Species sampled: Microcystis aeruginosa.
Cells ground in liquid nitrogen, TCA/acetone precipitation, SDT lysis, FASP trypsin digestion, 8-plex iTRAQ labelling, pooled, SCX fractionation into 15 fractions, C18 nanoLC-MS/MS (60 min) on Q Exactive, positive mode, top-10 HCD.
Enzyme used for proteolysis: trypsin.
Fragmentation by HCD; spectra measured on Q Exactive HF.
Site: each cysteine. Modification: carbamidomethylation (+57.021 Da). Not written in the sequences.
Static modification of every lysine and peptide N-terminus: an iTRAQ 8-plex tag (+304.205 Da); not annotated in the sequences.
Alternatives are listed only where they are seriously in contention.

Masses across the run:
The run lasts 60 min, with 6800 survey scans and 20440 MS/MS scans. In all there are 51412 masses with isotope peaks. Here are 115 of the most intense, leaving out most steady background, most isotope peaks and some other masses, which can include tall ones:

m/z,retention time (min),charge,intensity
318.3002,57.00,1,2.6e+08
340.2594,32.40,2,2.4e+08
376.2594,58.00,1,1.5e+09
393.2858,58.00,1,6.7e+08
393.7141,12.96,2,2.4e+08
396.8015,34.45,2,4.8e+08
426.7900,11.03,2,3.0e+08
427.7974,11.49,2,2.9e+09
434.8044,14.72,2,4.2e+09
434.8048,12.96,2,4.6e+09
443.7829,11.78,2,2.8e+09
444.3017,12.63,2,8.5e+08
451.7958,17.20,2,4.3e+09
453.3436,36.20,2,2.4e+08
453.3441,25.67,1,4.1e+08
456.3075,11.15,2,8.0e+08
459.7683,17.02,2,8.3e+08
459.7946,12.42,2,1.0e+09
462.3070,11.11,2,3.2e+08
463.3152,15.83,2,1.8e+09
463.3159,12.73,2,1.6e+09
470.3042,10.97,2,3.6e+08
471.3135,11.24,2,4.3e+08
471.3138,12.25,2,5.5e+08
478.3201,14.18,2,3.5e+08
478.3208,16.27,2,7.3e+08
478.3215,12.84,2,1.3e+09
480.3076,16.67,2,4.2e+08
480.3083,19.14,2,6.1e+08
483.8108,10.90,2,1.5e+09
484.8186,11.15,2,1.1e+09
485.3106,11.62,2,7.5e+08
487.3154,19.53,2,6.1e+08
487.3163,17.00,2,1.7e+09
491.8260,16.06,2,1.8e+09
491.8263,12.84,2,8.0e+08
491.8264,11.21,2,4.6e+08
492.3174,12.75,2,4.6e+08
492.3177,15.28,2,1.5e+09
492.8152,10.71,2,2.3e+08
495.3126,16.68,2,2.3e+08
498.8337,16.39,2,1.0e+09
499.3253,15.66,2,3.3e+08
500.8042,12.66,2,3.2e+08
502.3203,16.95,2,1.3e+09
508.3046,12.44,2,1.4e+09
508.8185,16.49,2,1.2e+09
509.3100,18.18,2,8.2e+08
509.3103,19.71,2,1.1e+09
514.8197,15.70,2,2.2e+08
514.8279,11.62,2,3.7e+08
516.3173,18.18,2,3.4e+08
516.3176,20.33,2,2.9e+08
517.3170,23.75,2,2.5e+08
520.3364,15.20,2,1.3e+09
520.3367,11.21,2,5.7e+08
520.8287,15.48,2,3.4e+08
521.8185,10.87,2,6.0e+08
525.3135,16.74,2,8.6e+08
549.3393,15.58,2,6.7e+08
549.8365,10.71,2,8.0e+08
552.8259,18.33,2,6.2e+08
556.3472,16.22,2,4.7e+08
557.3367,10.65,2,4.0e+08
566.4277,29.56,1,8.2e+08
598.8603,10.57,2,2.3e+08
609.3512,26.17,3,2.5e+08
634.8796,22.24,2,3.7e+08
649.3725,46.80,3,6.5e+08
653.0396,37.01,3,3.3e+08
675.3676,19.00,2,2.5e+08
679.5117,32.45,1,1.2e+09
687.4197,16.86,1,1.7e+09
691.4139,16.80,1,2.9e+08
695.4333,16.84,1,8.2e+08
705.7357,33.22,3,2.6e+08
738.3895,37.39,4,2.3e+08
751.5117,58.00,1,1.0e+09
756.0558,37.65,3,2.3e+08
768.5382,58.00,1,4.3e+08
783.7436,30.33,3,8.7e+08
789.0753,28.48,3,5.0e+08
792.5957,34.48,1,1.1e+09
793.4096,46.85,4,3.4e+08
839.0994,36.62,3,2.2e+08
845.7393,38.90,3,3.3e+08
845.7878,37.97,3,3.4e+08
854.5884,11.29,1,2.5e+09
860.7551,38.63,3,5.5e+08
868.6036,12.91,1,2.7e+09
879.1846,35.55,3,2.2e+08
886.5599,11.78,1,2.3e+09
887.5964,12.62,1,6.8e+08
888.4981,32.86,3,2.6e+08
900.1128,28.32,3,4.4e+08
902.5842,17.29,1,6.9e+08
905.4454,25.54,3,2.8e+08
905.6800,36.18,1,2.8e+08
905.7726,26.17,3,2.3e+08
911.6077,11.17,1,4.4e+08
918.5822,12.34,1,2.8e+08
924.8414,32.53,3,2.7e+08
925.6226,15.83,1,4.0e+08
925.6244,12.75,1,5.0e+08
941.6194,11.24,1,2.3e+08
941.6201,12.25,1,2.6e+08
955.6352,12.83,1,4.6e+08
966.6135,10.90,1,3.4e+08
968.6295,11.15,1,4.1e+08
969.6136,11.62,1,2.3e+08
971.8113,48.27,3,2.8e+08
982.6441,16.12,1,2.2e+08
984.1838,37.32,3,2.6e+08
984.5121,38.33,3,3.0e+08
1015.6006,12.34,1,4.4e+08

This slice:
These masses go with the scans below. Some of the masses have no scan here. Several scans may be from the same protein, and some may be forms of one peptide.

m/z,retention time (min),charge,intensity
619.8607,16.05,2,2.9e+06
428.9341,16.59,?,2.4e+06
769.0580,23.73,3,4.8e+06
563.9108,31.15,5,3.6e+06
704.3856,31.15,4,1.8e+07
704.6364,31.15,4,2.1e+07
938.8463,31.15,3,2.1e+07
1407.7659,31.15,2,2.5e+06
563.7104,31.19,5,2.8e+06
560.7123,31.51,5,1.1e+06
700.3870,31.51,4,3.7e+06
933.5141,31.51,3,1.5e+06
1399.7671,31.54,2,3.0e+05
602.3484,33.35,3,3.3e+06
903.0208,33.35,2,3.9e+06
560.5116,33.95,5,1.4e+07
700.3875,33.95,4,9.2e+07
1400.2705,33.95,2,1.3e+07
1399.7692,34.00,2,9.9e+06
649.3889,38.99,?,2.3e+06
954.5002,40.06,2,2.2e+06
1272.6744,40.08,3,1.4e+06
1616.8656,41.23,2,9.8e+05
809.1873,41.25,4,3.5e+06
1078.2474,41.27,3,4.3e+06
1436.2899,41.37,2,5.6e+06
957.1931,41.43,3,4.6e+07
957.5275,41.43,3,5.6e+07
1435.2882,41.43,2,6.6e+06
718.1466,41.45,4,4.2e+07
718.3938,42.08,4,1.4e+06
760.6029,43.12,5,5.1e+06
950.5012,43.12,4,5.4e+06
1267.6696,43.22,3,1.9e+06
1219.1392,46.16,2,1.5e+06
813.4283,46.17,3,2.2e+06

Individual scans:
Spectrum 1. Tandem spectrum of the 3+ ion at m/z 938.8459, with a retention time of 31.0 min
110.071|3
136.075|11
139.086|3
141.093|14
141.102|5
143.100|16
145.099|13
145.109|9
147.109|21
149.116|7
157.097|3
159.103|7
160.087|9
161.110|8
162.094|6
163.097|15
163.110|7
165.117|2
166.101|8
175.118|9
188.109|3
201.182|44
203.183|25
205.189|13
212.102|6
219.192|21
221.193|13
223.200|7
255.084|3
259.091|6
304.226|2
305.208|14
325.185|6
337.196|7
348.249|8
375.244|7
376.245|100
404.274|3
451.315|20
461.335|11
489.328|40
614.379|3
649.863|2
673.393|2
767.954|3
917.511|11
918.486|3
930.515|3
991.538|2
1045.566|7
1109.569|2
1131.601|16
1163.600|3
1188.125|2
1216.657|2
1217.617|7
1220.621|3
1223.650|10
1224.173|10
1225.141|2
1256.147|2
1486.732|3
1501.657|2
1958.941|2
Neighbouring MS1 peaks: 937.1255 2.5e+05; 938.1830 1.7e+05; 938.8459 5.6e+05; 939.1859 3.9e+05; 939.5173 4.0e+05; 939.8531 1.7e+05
Peaks accounted for: 451.315 [y1], 614.379 [y2], 930.515 [y6], 1217.617 [y9], 1486.732 [y12], 1163.600 [y19²⁺], 376.245 [b1], 489.328 [b2], 1131.601 [y19-CH4SO²⁺], 348.249 [a1], 461.335 [a2], 917.511 [precursor-CH4SO³⁺], 325.185 [int. IPN], 136.075 [immonium Y], 305.208 [whole tag]
Peptide matches:
1. AIPNLLVM[Oxidation]RPGDGTETSGAYK (fairly high)

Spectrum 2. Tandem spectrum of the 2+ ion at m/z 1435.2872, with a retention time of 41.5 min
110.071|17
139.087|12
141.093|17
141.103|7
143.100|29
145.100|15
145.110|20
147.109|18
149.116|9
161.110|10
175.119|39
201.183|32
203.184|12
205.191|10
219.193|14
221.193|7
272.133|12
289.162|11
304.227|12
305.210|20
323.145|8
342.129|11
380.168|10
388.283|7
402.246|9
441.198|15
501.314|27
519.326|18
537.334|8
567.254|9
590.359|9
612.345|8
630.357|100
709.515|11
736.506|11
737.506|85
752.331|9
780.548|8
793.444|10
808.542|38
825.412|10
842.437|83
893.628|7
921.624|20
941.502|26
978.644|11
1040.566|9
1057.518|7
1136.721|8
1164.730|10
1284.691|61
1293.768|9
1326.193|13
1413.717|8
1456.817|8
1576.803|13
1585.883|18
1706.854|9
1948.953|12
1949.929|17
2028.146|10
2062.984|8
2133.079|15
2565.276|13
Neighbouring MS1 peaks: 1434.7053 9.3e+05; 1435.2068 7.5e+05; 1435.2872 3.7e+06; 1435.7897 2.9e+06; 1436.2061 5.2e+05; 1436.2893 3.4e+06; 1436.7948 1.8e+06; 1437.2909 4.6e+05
Peaks accounted for: 175.119 [y1], 289.162 [y2], 402.246 [y3], 501.314 [y4], 630.357 [y5], 842.437 [y7], 941.502 [y8], 1040.566 [y9], 1284.691 [y11], 1413.717 [y12], 1576.803 [y13], 1948.953 [y16], 2133.079 [y18], 737.506 [b1], 808.542 [b2], 921.624 [b3], 978.644 [b4], 1164.730 [b5], 1293.768 [b6], 1456.817 [b7], 1585.883 [b8], 2028.146 [b12], 272.133 [y2-NH3], 612.345 [y5-H2O], 825.412 [y7-NH3], 709.515 [a1], 780.548 [a2], 893.628 [a3], 342.129 [int. PDE], 441.198 [int. VPDE], 305.210 [whole tag]
Peptide matches:
1. KALGWEYEPFVVPDEVLNR (high)

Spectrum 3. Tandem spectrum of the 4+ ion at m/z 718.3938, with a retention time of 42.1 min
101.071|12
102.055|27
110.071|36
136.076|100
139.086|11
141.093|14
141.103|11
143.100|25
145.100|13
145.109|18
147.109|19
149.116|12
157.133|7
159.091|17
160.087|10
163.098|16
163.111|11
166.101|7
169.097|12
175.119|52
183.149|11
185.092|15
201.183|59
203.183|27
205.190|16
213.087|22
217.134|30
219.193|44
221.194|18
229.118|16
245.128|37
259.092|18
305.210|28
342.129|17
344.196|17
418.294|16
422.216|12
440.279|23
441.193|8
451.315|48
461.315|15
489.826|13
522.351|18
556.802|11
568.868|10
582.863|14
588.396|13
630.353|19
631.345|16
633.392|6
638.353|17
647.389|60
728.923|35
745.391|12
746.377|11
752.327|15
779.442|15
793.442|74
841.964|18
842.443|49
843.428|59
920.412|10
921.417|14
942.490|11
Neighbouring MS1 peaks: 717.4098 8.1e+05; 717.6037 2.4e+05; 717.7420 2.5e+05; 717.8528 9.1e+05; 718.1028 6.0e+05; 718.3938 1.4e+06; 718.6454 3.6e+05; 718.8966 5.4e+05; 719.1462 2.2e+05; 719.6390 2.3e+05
Compared with scan 2, the neutral mass is about 0.99 Da heavier. Recurring here: scan 2's y1. Moved by the same mass: scan 2's y5 to 631.345, y7 to 843.428, y8 to 942.490.
Peaks accounted for: 175.119 [y1], 631.345 [y5], 746.377 [y6], 843.428 [y7], 422.216 [y7²⁺], 942.490 [y8], 461.315 [b3²⁺], 489.826 [b4²⁺], 582.863 [b5²⁺], 647.389 [b6²⁺], 728.923 [b7²⁺], 793.442 [b8²⁺], 841.964 [b9²⁺], 342.129 [int. PDE], 344.196 [int. PFV], 102.055 [immonium E], 136.076 [immonium Y], 159.091 [immonium W], 305.210 [whole tag]
Peptide matches:
1. KALGWEYEPFVVPDEVLN[Deamidated]R (fairly high)

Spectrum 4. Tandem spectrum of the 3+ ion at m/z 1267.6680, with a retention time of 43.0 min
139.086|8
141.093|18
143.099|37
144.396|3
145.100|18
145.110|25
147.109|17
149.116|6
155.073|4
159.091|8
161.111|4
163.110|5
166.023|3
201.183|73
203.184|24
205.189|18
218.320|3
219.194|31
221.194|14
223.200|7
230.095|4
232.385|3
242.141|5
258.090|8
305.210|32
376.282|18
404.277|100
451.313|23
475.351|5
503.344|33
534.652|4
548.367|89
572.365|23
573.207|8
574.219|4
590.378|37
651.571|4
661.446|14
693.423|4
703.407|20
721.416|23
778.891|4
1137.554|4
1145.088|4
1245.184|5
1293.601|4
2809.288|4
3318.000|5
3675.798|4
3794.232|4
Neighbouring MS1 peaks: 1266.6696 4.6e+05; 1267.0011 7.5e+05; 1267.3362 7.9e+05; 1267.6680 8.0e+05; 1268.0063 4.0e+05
Peaks accounted for: 451.313 [y1], 548.367 [y2], 661.446 [y3], 404.277 [b1], 503.344 [b2], 590.378 [b3], 721.416 [b4], 572.365 [b3-H2O], 703.407 [b4-H2O], 376.282 [a1], 475.351 [a2], 693.423 [a4], 230.095 [int. PC-CO], 258.090 [int. PC], 573.207 [int. PCWE], 159.091 [immonium W], 305.210 [whole tag]
Peptide matches:
1. VVSMPCWELFEEQSAEYKESVLPK isolated at M+3 (fairly high)

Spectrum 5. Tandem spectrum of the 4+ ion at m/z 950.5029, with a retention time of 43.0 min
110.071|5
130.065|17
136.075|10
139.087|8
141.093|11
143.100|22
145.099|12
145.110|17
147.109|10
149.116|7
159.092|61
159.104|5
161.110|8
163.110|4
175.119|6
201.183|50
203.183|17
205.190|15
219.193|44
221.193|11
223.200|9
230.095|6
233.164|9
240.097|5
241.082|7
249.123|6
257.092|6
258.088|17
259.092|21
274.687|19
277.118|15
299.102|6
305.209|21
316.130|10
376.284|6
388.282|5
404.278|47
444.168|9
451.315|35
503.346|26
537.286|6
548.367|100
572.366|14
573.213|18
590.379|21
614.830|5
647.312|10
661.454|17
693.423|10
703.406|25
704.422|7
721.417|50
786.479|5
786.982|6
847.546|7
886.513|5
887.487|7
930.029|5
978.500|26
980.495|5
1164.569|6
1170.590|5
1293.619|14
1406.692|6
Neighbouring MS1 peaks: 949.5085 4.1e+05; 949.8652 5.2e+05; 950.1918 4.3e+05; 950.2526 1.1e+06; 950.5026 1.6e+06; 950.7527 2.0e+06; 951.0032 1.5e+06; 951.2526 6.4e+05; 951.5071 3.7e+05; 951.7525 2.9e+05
Peaks accounted for: 451.315 [y1], 548.367 [y2], 274.687 [y2²⁺], 661.454 [y3], 847.546 [y5], 786.479 [y8²⁺], 886.513 [y10²⁺], 930.029 [y11²⁺], 404.278 [b1], 503.346 [b2], 590.379 [b3], 721.417 [b4], 978.500 [b6], 1164.569 [b7], 1293.619 [b8], 1406.692 [b9], 572.366 [b3-H2O], 703.406 [b4-H2O], 376.284 [a1], 693.423 [a4], 230.095 [int. PC-CO], 241.082 [int. EE-H2O], 249.123 [int. FE-CO], 258.088 [int. PC], 259.092 [int. EE], 277.118 [int. FE], 316.130 [int. WE], 444.168 [int. PCW], 136.075 [immonium Y], 159.092 [immonium W], 305.209 [whole tag], 786.982 [y8²⁺+i]
Peptide matches:
1. VVSMPCWELFEEQSAEYKESVLPK isolated at M+1 (high)

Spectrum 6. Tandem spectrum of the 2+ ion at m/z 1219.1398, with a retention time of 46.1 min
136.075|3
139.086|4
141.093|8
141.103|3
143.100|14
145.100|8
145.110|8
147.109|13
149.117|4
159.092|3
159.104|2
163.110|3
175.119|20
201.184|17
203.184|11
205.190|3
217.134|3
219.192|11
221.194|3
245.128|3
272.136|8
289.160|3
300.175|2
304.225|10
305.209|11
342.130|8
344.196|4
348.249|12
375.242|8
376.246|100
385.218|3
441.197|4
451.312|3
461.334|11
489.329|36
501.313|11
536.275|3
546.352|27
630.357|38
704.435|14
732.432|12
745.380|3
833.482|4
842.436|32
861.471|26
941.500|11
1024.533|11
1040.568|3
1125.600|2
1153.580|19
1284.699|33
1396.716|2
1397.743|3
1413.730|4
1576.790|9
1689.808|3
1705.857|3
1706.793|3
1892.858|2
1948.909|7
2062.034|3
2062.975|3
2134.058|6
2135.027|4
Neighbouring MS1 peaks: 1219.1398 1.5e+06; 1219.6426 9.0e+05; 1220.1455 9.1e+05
Compared with scan 2, this peptide measures about 432.29 Da lighter. Shared peaks include that scan's y4, y5, y7, y8, y9, y11, y12 and y13. Moved by the same mass: scan 2's b2 to 376.246 (b1 here), b3 to 489.329 (b2 here), b4 to 546.352 (b3 here), b5 to 732.432 (b4 here), b6 to 861.471 (b5 here).
Peaks accounted for: 175.119 [y1], 289.160 [y2], 501.313 [y4], 630.357 [y5], 745.380 [y6], 842.436 [y7], 941.500 [y8], 1040.568 [y9], 1284.699 [y11], 1413.730 [y12], 1576.790 [y13], 1705.857 [y14], 1948.909 [y16], 2062.034 [y17], 376.246 [b1], 489.329 [b2], 546.352 [b3], 732.432 [b4], 861.471 [b5], 1024.533 [b6], 1153.580 [b7], 272.136 [y2-NH3], 385.218 [y3-NH3], 1396.716 [y12-NH3], 348.249 [a1], 461.334 [a2], 704.435 [a4], 833.482 [a5], 217.134 [int. PF-CO], 245.128 [int. PF], 342.130 [int. PDE], 344.196 [int. PFV], 441.197 [int. VPDE], 136.075 [immonium Y], 159.092 [immonium W], 305.209 [whole tag]
Peptide matches:
1. ALGWEYEPFVVPDEVLNR (high)

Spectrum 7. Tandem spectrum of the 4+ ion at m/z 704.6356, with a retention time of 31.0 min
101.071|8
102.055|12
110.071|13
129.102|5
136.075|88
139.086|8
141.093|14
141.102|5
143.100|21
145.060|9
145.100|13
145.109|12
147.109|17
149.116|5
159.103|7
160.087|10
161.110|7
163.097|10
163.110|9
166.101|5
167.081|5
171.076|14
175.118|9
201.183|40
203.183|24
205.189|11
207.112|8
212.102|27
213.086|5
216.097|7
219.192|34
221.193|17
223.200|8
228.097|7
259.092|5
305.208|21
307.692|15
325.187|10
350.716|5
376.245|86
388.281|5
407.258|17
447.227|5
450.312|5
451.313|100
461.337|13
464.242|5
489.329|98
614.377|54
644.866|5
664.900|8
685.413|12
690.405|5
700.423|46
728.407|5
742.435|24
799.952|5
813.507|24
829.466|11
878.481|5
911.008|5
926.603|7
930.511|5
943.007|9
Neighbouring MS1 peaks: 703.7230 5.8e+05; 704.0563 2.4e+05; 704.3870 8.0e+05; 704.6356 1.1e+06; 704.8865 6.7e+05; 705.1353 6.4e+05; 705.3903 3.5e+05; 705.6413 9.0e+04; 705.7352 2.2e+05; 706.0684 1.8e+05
Peaks accounted for: 451.313 [y1], 614.377 [y2], 307.692 [y2²⁺], 685.413 [y3], 742.435 [y4], 829.466 [y5], 930.511 [y6], 376.245 [b1], 489.329 [b2], 700.423 [b4], 813.507 [b5], 664.900 [b9²⁺], 878.481 [b14²⁺], 943.007 [b15²⁺], 461.337 [a2], 145.060 [int. SG], 212.102 [int. PN], 216.097 [int. SGA], 325.187 [int. IPN], 102.055 [immonium E], 136.075 [immonium Y], 305.208 [whole tag]
Peptide matches:
1. AIPNLLVM[Oxidation]RPGDGTETSGAYK isolated at M+1 (high)

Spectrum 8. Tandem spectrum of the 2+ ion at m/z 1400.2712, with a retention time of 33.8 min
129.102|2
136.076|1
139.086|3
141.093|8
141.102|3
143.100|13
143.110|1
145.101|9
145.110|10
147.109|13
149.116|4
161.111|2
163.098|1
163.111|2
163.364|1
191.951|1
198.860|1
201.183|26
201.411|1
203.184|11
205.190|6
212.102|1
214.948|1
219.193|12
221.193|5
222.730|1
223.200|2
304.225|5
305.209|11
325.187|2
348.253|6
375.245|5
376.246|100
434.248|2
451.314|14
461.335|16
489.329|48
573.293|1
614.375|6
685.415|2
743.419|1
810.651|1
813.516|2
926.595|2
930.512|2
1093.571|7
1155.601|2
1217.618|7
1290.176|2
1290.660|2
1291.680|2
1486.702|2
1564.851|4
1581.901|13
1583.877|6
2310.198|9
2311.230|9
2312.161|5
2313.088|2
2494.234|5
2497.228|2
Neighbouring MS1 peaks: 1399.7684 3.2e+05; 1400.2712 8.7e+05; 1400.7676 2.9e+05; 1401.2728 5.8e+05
Peaks accounted for: 451.314 [y1], 614.375 [y2], 685.415 [y3], 930.512 [y6], 1217.618 [y9], 1486.702 [y12], 2310.198 [y19], 1155.601 [y19²⁺], 376.246 [b1], 489.329 [b2], 813.516 [b5], 926.595 [b6], 1581.901 [b12], 1564.851 [b12-NH3], 348.253 [a1], 461.335 [a2], 212.102 [int. PN], 325.187 [int. IPN], 136.076 [immonium Y], 305.209 [whole tag]
Peptide matches:
1. AIPNLLVMRPGDGTETSGAYK isolated at M+1 (fairly high)

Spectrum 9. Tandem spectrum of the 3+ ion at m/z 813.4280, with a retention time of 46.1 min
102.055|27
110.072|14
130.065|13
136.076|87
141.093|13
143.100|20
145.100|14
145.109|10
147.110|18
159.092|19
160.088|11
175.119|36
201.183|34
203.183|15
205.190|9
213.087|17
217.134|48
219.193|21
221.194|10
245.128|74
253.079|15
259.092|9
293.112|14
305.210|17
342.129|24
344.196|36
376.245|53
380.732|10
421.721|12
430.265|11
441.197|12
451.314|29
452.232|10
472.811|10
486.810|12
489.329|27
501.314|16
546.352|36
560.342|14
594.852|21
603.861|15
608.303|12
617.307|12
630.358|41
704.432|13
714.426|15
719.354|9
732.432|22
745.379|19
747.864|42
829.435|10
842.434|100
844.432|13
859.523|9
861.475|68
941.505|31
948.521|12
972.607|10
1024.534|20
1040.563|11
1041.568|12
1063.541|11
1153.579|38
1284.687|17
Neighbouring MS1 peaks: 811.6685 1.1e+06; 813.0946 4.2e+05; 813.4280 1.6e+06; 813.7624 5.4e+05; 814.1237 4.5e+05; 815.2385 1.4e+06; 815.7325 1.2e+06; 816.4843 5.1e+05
Peaks accounted for: 175.119 [y1], 501.314 [y4], 630.358 [y5], 745.379 [y6], 842.434 [y7], 421.721 [y7²⁺], 941.505 [y8], 1040.563 [y9], 1284.687 [y11], 376.245 [b1], 489.329 [b2], 546.352 [b3], 732.432 [b4], 861.475 [b5], 1024.534 [b6], 1153.579 [b7], 714.426 [b4-H2O], 704.432 [a4], 213.087 [int. PD], 217.134 [int. PF-CO], 245.128 [int. PF], 293.112 [int. EY], 342.129 [int. PDE], 344.196 [int. PFV], 441.197 [int. VPDE], 102.055 [immonium E], 136.076 [immonium Y], 159.092 [immonium W], 305.210 [whole tag], 1041.568 [y9+i]
Peptide matches:
1. ALGWEYEPFVVPDEVLNR isolated at M+1 (high)

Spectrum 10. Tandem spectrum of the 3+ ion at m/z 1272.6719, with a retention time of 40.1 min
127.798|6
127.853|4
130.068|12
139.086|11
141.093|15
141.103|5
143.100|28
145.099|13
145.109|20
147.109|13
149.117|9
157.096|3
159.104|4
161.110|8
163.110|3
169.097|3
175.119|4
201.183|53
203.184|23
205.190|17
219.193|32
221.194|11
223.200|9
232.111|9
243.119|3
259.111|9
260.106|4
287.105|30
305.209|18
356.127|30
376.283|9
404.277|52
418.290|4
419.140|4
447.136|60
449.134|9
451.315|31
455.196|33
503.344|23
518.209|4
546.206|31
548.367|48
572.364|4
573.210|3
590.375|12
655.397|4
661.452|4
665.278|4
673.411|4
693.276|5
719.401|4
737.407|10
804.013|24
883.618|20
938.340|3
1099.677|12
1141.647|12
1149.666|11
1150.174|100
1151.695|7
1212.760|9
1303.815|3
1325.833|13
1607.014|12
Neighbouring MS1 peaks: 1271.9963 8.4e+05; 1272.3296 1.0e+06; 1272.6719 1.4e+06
Peaks accounted for: 451.315 [y1], 548.367 [y2], 661.452 [y3], 404.277 [b1], 503.344 [b2], 590.375 [b3], 737.407 [b4], 572.364 [b3-H2O], 673.411 [b4-CH4SO], 719.401 [b4-H2O], 376.283 [a1], 305.209 [whole tag]
Peptide matches:
1. VVSM[Oxidation]PCWELFEEQSAEYKESVLPK isolated at M+2 (fairly high)

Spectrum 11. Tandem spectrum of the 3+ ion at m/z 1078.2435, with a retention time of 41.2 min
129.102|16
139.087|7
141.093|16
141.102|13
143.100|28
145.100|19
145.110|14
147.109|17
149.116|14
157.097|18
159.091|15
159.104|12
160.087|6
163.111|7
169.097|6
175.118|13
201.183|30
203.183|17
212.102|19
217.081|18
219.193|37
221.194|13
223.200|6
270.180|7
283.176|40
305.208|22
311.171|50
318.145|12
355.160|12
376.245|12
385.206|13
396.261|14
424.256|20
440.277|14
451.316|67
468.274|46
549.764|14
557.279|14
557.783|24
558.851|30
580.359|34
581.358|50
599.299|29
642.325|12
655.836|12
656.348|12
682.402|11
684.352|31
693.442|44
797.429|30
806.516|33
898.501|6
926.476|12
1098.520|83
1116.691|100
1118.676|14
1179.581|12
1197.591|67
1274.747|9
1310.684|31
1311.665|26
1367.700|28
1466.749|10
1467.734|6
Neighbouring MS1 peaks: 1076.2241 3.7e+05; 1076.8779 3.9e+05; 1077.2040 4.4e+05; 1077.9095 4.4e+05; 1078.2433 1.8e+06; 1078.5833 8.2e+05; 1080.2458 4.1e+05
Peaks accounted for: 451.316 [y1], 580.359 [y2], 693.442 [y3], 806.516 [y4], 1116.691 [y8], 558.851 [y8²⁺], 1274.747 [y10], 468.274 [b1], 581.358 [b2], 682.402 [b3], 797.429 [b4], 926.476 [b5], 1098.520 [b7], 1197.591 [b8], 1310.684 [b9], 1367.700 [b10], 1466.749 [b11], 1179.581 [b8-H2O], 440.277 [a1], 129.102 [int. GV-CO], 141.102 [int. AP-CO], 157.097 [int. GV], 169.097 [int. AP], 212.102 [int. PGG], 217.081 [int. TD], 270.180 [int. VLG], 311.171 [int. PGGV], 385.206 [int. GDVL], 424.256 [int. PGGVI]
Peptide matches:
1. YITDEGDVLGVDTFGASAPGGVILEK isolated at M+1 (high)

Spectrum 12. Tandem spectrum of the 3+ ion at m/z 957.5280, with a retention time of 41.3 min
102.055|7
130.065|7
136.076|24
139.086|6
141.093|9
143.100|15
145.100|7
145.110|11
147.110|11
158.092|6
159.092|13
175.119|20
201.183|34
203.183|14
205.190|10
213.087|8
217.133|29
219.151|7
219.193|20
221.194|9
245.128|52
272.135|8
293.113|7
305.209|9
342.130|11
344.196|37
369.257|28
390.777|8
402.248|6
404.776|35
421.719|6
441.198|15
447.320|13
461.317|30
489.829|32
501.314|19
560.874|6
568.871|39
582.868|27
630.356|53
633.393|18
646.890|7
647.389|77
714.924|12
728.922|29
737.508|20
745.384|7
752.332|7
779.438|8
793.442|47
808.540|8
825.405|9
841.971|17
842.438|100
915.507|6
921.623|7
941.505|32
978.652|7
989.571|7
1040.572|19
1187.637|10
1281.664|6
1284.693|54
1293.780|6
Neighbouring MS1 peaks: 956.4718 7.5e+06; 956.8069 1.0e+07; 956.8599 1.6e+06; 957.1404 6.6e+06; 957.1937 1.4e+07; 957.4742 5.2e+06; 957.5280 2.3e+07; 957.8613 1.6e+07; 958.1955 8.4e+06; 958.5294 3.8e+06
Peaks accounted for: 175.119 [y1], 402.248 [y3], 501.314 [y4], 630.356 [y5], 745.384 [y6], 842.438 [y7], 421.719 [y7²⁺], 941.505 [y8], 1040.572 [y9], 1187.637 [y10], 1284.693 [y11], 737.508 [b1], 369.257 [b1²⁺], 808.540 [b2], 404.776 [b2²⁺], 921.623 [b3], 461.317 [b3²⁺], 978.652 [b4], 489.829 [b4²⁺], 582.868 [b5²⁺], 1293.780 [b6], 647.389 [b6²⁺], 728.922 [b7²⁺], 793.442 [b8²⁺], 841.971 [b9²⁺], 915.507 [b10²⁺], 158.092 [y1-NH3], 272.135 [y2-NH3], 825.405 [y7-NH3], 213.087 [int. PD], 217.133 [int. PF-CO], 245.128 [int. PF], 293.113 [int. EY], 342.130 [int. PDE], 344.196 [int. PFV], 441.198 [int. VPDE], 102.055 [immonium E], 136.076 [immonium Y], 159.092 [immonium W], 305.209 [whole tag]
Peptide matches:
1. KALGWEYEPFVVPDEVLNR isolated at M+1 (high)

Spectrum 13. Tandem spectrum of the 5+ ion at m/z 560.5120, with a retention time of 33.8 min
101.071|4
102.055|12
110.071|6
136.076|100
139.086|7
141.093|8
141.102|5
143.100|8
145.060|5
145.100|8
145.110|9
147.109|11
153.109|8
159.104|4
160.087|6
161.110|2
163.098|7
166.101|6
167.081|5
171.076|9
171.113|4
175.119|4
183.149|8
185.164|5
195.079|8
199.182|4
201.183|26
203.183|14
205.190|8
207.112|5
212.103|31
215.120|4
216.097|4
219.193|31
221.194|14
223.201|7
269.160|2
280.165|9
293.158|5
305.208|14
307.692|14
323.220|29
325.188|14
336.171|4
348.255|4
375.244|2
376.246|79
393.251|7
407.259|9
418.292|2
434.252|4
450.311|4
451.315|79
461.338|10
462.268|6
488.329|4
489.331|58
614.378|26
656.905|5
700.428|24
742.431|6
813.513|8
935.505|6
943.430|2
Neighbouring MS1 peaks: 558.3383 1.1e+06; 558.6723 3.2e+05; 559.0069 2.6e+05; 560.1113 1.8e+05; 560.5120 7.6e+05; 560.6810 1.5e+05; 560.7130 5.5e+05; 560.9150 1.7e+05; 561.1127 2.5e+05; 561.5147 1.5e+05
Against scan 1, this peptide measures about 15.99 Da lighter. Shared peaks include that scan's b1, b2, y1 and y2.
Peaks accounted for: 451.315 [y1], 614.378 [y2], 307.692 [y2²⁺], 742.431 [y4], 376.246 [b1], 489.331 [b2], 700.428 [b4], 813.513 [b5], 656.905 [b9²⁺], 348.255 [a1], 461.338 [a2], 145.060 [int. SG], 212.103 [int. PN], 216.097 [int. SGA], 325.188 [int. IPN], 102.055 [immonium E], 136.076 [immonium Y], 305.208 [whole tag]
Peptide matches:
1. AIPNLLVMRPGDGTETSGAYK (fairly high)

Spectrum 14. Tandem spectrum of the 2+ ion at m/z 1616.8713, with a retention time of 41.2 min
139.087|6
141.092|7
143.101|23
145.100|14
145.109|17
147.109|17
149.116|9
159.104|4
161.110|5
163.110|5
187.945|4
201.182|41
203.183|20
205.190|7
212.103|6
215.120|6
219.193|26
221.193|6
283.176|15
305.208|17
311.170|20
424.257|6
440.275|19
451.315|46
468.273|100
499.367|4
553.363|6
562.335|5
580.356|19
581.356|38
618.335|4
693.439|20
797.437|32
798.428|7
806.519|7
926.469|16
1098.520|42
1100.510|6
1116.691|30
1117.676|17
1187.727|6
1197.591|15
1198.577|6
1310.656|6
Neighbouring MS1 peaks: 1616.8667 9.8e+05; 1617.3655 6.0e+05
Peaks accounted for: 451.315 [y1], 580.356 [y2], 693.439 [y3], 806.519 [y4], 1116.691 [y8], 1187.727 [y9], 468.273 [b1], 581.356 [b2], 797.437 [b4], 926.469 [b5], 1098.520 [b7], 1197.591 [b8], 1310.656 [b9], 440.275 [a1], 553.363 [a2], 212.103 [int. PGG], 311.170 [int. PGGV], 305.208 [whole tag]
Peptide matches:
1. YITDEGDVLGVDTFGASAPGGVILEK isolated at M+1 (high)

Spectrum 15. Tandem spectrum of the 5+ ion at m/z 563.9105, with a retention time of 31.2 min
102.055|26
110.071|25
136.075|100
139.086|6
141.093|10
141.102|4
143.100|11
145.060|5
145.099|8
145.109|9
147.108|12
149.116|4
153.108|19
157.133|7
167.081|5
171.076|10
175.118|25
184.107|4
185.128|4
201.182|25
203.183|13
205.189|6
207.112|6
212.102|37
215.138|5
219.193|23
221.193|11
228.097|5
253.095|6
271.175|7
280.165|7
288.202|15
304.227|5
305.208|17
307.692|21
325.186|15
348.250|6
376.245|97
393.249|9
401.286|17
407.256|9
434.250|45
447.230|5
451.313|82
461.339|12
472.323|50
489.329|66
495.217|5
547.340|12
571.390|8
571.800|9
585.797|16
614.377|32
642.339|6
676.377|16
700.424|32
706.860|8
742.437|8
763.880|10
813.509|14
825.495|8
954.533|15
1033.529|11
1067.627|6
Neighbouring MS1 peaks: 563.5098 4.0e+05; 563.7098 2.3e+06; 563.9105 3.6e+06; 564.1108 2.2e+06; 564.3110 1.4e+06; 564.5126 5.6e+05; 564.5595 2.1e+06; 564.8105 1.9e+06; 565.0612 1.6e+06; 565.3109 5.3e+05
Peaks accounted for: 451.313 [y1], 614.377 [y2], 307.692 [y2²⁺], 742.437 [y4], 376.245 [b1], 489.329 [b2], 700.424 [b4], 813.509 [b5], 571.800 [y8-H2O²⁺], 348.250 [a1], 461.339 [a2], 145.060 [int. SG], 184.107 [int. PN-CO], 212.102 [int. PN], 325.186 [int. IPN], 102.055 [immonium E], 136.075 [immonium Y], 305.208 [whole tag]
Peptide matches:
1. AIPNLLVM[Oxidation]RPGDGTETSGAYK isolated at M+1 (fairly high)

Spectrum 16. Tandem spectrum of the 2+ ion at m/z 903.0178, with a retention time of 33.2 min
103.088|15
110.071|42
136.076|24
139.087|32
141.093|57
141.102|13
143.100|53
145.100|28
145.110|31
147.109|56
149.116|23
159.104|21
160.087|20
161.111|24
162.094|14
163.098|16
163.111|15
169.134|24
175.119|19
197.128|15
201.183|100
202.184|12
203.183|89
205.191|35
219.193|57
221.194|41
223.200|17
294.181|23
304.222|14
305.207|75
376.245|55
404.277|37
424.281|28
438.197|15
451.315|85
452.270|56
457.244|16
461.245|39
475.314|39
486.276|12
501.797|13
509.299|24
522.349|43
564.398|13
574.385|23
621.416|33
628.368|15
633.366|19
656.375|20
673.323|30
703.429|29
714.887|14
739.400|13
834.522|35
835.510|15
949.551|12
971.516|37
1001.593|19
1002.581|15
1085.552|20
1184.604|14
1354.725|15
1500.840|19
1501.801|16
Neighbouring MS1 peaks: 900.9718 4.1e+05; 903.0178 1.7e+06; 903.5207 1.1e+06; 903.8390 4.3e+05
Peaks accounted for: 451.315 [y1], 522.349 [y2], 621.416 [y3], 834.522 [y5], 949.551 [y6], 452.270 [b1], 509.299 [b2], 656.375 [b3], 971.516 [b6], 1085.552 [b7], 1184.604 [b8], 1354.725 [b10], 739.400 [b4-H2O], 424.281 [a1], 628.368 [a3]
Peptide matches:
1. FGFTVN[Deamidated]NVVAK (fairly high)

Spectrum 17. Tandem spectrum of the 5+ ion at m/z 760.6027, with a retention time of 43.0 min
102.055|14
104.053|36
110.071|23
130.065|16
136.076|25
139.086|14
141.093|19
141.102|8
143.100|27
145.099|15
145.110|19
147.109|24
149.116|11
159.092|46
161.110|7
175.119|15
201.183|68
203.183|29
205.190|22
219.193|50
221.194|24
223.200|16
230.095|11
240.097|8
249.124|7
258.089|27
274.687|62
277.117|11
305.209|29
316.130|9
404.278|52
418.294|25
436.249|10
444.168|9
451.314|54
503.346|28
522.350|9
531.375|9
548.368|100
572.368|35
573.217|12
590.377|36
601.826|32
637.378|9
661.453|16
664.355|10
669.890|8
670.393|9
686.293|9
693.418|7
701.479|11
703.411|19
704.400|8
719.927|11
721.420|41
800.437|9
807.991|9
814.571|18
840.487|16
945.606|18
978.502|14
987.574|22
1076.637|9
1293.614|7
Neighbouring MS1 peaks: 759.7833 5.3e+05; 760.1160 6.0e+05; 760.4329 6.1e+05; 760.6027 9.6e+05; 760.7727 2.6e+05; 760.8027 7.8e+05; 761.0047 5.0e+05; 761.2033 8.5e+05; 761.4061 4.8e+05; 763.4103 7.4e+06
Peaks accounted for: 451.314 [y1], 548.368 [y2], 274.687 [y2²⁺], 661.453 [y3], 404.278 [b1], 503.346 [b2], 590.377 [b3], 721.420 [b4], 978.502 [b6], 1293.614 [b8], 572.368 [b3-H2O], 703.411 [b4-H2O], 693.418 [a4], 230.095 [int. PC-CO], 249.124 [int. FE-CO], 258.089 [int. PC], 277.117 [int. FE], 316.130 [int. WE], 444.168 [int. PCW], 686.293 [int. PCWEL], 102.055 [immonium E], 104.053 [immonium M], 136.076 [immonium Y], 159.092 [immonium W], 305.209 [whole tag]
Peptide matches:
1. VVSMPCWELFEEQSAEYKESVLPK isolated at M+1 (fairly high)

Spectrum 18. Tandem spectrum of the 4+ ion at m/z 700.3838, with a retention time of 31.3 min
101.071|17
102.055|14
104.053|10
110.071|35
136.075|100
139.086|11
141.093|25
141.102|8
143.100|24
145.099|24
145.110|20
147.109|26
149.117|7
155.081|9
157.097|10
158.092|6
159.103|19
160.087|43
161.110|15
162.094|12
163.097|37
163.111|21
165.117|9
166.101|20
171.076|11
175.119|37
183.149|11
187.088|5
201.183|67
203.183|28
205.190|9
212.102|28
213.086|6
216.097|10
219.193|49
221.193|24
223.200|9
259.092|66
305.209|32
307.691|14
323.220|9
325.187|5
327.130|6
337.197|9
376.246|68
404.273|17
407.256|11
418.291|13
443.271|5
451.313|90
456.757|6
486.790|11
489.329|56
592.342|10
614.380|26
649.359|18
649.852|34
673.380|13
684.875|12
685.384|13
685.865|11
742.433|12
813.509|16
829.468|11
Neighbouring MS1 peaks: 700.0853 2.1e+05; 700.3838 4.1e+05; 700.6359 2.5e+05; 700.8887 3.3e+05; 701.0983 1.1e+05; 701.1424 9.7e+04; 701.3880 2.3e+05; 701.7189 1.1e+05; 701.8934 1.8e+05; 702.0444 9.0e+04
Same neutral mass as scan 13, in a different charge state, but 2 min earlier. The peaks in common include scan 13's b1, b2, b5, y1, y2, y2²⁺ and y4.
Peaks accounted for: 451.313 [y1], 614.380 [y2], 307.691 [y2²⁺], 742.433 [y4], 829.468 [y5], 376.246 [b1], 489.329 [b2], 813.509 [b5], 456.757 [y6-H2O²⁺], 216.097 [int. SGA], 325.187 [int. IPN], 327.130 [int. PGDG], 102.055 [immonium E], 104.053 [immonium M], 136.075 [immonium Y], 305.209 [whole tag]
Peptide matches:
1. AIPNLLVMRPGDGTETSGAYK (fairly high)

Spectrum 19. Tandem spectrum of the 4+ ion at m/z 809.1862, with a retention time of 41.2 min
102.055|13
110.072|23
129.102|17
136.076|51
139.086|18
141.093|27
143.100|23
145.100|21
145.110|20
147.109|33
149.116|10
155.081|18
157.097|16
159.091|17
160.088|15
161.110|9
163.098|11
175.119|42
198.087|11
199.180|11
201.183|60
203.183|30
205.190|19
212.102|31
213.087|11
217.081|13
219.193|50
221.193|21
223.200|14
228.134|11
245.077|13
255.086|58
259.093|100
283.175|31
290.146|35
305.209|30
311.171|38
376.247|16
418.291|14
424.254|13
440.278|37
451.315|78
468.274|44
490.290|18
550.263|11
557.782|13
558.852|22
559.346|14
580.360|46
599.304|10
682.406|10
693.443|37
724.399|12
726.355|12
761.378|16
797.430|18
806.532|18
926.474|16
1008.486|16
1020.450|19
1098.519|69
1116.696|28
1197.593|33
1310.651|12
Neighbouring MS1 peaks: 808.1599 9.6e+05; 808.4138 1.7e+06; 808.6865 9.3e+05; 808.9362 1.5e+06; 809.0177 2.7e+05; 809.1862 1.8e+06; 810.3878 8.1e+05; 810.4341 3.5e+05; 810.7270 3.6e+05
Peaks accounted for: 451.315 [y1], 580.360 [y2], 693.443 [y3], 806.532 [y4], 1116.696 [y8], 558.852 [y8²⁺], 468.274 [b1], 682.406 [b3], 797.430 [b4], 926.474 [b5], 1098.519 [b7], 1197.593 [b8], 440.278 [a1], 212.102 [int. PGG], 311.171 [int. PGGV], 424.254 [int. PGGVI], 102.055 [immonium E], 136.076 [immonium Y]
Peptide matches:
1. YITDEGDVLGVDTFGASAPGGVILEK isolated at M+2 (fairly high)

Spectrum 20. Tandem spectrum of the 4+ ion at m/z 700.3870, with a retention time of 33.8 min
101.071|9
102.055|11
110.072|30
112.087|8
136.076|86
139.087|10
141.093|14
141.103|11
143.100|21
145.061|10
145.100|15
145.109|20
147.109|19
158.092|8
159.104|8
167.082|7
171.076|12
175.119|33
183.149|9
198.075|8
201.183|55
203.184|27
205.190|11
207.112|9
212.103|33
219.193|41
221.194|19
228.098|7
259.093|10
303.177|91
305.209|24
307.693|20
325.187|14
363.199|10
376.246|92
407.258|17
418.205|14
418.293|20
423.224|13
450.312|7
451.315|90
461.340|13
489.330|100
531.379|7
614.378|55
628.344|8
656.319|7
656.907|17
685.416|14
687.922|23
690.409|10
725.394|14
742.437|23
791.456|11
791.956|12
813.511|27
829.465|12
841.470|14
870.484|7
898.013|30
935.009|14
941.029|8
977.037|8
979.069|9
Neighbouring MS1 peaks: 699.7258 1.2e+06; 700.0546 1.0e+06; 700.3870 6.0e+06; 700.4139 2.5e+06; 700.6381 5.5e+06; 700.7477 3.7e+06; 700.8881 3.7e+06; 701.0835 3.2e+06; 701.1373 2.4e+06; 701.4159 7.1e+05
Same neutral mass as scan 13, at another charge and at about the same time. Recurring here: that scan's b1, b2, b5, b9²⁺, y1, y2, y2²⁺ and y4.
Peaks accounted for: 451.315 [y1], 614.378 [y2], 307.693 [y2²⁺], 685.416 [y3], 742.437 [y4], 829.465 [y5], 376.246 [b1], 489.330 [b2], 813.511 [b5], 656.907 [b9²⁺], 791.456 [b12²⁺], 870.484 [b14²⁺], 935.009 [b15²⁺], 461.340 [a2], 145.061 [int. SG], 212.103 [int. PN], 325.187 [int. IPN], 102.055 [immonium E], 112.087 [immonium R-NH3], 136.076 [immonium Y], 305.209 [whole tag], 791.956 [b12²⁺+i]
Peptide matches:
1. AIPNLLVMRPGDGTETSGAYK (high)

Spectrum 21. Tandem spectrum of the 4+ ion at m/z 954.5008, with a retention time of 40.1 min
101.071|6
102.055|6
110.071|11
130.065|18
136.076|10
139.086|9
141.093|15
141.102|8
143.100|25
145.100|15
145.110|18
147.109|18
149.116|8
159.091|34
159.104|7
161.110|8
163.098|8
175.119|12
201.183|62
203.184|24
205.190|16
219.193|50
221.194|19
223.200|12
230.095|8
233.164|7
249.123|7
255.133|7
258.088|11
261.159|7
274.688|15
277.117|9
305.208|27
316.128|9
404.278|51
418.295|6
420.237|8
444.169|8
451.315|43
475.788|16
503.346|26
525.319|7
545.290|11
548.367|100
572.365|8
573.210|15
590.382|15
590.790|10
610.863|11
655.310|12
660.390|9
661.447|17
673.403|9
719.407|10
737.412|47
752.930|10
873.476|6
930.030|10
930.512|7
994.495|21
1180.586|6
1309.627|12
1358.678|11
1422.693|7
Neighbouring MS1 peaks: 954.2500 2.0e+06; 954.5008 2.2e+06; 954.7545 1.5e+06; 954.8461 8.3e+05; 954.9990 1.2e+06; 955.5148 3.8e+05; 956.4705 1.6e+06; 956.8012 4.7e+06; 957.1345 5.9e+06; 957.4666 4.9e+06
Peaks accounted for: 451.315 [y1], 548.367 [y2], 274.688 [y2²⁺], 661.447 [y3], 930.030 [y11²⁺], 404.278 [b1], 503.346 [b2], 590.382 [b3], 737.412 [b4], 994.495 [b6], 1180.586 [b7], 1309.627 [b8], 1422.693 [b9], 572.365 [b3-H2O], 719.407 [b4-H2O], 230.095 [int. PC-CO], 233.164 [int. LF-CO], 249.123 [int. FE-CO], 258.088 [int. PC], 261.159 [int. LF], 277.117 [int. FE], 316.128 [int. WE], 444.169 [int. PCW], 573.210 [int. PCWE], 101.071 [immonium Q], 102.055 [immonium E], 136.076 [immonium Y], 159.091 [immonium W], 305.208 [whole tag]
Peptide matches:
1. VVSM[Oxidation]PCWELFEEQSAEYKESVLPK isolated at M+1 (fairly high)

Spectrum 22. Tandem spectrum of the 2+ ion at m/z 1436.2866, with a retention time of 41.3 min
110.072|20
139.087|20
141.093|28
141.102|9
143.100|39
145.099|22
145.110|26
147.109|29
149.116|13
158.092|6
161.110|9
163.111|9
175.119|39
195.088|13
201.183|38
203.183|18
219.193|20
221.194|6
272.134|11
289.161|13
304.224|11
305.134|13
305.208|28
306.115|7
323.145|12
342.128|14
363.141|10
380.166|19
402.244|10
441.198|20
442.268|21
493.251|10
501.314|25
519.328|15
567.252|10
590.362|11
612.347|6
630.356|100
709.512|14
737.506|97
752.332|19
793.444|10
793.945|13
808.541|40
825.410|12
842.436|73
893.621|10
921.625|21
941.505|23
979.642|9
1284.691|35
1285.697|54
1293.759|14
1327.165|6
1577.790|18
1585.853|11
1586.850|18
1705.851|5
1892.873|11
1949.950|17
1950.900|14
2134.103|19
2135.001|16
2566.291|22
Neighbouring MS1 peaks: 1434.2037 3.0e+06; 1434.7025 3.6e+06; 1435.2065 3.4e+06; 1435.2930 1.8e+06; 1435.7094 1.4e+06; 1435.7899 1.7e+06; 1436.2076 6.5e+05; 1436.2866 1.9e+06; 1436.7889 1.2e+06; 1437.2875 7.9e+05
Peaks accounted for: 175.119 [y1], 289.161 [y2], 402.244 [y3], 501.314 [y4], 630.356 [y5], 842.436 [y7], 941.505 [y8], 1284.691 [y11], 1705.851 [y14], 737.506 [b1], 808.541 [b2], 921.625 [b3], 1293.759 [b6], 1585.853 [b8], 158.092 [y1-NH3], 272.134 [y2-NH3], 612.347 [y5-H2O], 825.410 [y7-NH3], 709.512 [a1], 342.128 [int. PDE], 441.198 [int. VPDE], 1285.697 [y11+i], 1586.850 [b8+i]
Peptide matches:
1. KALGWEYEPFVVPDEVLNR isolated at M+2 (high)

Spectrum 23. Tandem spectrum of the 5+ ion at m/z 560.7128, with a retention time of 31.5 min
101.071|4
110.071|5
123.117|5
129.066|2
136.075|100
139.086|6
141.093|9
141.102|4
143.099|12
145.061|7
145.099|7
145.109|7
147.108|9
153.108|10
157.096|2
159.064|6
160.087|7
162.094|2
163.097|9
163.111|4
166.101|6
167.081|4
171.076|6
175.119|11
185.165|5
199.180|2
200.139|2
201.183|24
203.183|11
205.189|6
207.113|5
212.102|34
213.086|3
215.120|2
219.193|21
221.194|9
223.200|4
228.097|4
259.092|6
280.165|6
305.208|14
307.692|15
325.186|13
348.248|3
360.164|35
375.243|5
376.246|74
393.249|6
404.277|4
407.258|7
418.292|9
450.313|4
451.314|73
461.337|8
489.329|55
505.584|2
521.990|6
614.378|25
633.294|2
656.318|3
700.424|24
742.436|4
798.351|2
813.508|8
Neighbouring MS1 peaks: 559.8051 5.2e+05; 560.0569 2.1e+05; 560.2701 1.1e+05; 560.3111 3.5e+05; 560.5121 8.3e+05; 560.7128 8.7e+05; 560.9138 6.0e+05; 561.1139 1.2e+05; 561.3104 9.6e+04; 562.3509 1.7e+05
Peaks accounted for: 451.314 [y1], 614.378 [y2], 307.692 [y2²⁺], 742.436 [y4], 376.246 [b1], 489.329 [b2], 700.424 [b4], 813.508 [b5], 348.248 [a1], 461.337 [a2], 101.071 [int. GA-CO], 129.066 [int. GA], 145.061 [int. SG], 212.102 [int. PN], 325.186 [int. IPN], 136.075 [immonium Y], 305.208 [whole tag]
Peptide matches:
1. AIPNLLVMRPGDGTETSGAYK isolated at M+1 (fairly high)

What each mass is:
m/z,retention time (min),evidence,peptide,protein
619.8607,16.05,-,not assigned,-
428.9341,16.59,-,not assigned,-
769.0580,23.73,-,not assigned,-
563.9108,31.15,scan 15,AIPNLLVM[Oxidation]RPGDGTETSGAYK isolated at M+1,Transketolase (B0JUD1)
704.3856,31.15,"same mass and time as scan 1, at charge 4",AIPNLLVM[Oxidation]RPGDGTETSGAYK,Transketolase (B0JUD1)
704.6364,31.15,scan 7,AIPNLLVM[Oxidation]RPGDGTETSGAYK isolated at M+1,Transketolase (B0JUD1)
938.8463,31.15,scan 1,AIPNLLVM[Oxidation]RPGDGTETSGAYK,Transketolase (B0JUD1)
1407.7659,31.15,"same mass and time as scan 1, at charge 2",AIPNLLVM[Oxidation]RPGDGTETSGAYK,Transketolase (B0JUD1)
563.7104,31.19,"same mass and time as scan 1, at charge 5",AIPNLLVM[Oxidation]RPGDGTETSGAYK,Transketolase (B0JUD1)
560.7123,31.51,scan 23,AIPNLLVMRPGDGTETSGAYK isolated at M+1,Transketolase (B0JUD1)
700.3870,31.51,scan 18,AIPNLLVMRPGDGTETSGAYK,Transketolase (B0JUD1)
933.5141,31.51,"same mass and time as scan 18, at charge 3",AIPNLLVMRPGDGTETSGAYK,Transketolase (B0JUD1)
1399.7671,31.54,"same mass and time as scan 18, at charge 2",AIPNLLVMRPGDGTETSGAYK,Transketolase (B0JUD1)
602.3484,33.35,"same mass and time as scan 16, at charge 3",FGFTVN[Deamidated]NVVAK,Transketolase (B0JUD1)
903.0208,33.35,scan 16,FGFTVN[Deamidated]NVVAK,Transketolase (B0JUD1)
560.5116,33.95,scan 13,AIPNLLVMRPGDGTETSGAYK,Transketolase (B0JUD1)
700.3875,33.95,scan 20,AIPNLLVMRPGDGTETSGAYK,Transketolase (B0JUD1)
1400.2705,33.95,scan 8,AIPNLLVMRPGDGTETSGAYK isolated at M+1,Transketolase (B0JUD1)
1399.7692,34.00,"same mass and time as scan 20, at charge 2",AIPNLLVMRPGDGTETSGAYK,Transketolase (B0JUD1)
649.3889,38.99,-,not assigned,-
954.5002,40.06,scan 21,VVSM[Oxidation]PCWELFEEQSAEYKESVLPK isolated at M+1,Transketolase (B0JUD1)
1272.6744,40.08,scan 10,VVSM[Oxidation]PCWELFEEQSAEYKESVLPK isolated at M+2,Transketolase (B0JUD1)
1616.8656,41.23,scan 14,YITDEGDVLGVDTFGASAPGGVILEK isolated at M+1,Transketolase (B0JUD1)
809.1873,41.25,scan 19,YITDEGDVLGVDTFGASAPGGVILEK isolated at M+2,Transketolase (B0JUD1)
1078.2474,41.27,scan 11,YITDEGDVLGVDTFGASAPGGVILEK isolated at M+1,Transketolase (B0JUD1)
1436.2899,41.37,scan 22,KALGWEYEPFVVPDEVLNR isolated at M+2,Transketolase (B0JUD1)
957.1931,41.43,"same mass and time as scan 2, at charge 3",KALGWEYEPFVVPDEVLNR,Transketolase (B0JUD1)
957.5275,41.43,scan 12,KALGWEYEPFVVPDEVLNR isolated at M+1,Transketolase (B0JUD1)
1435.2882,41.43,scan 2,KALGWEYEPFVVPDEVLNR,Transketolase (B0JUD1)
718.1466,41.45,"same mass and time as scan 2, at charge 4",KALGWEYEPFVVPDEVLNR,Transketolase (B0JUD1)
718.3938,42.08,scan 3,KALGWEYEPFVVPDEVLN[Deamidated]R,Transketolase (B0JUD1)
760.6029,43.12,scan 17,VVSMPCWELFEEQSAEYKESVLPK isolated at M+1,Transketolase (B0JUD1)
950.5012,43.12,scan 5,VVSMPCWELFEEQSAEYKESVLPK isolated at M+1,Transketolase (B0JUD1)
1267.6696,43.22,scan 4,VVSMPCWELFEEQSAEYKESVLPK isolated at M+3,Transketolase (B0JUD1)
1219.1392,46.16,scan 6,ALGWEYEPFVVPDEVLNR,Transketolase (B0JUD1)
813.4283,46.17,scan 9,ALGWEYEPFVVPDEVLNR isolated at M+1,Transketolase (B0JUD1)

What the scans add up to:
- Scans 1, 2, 3, 4, 5, 6, 7, 8, 9, 10, 11, 12, 13, 14, 15, 16, 17, 18, 19, 20, 21, 22 and 23: 6 peptides of Transketolase (MAE_14970, B0JUD1). These scans cover residues 282-300, 490-510, 584-607 and 626-662 of its 668 residues.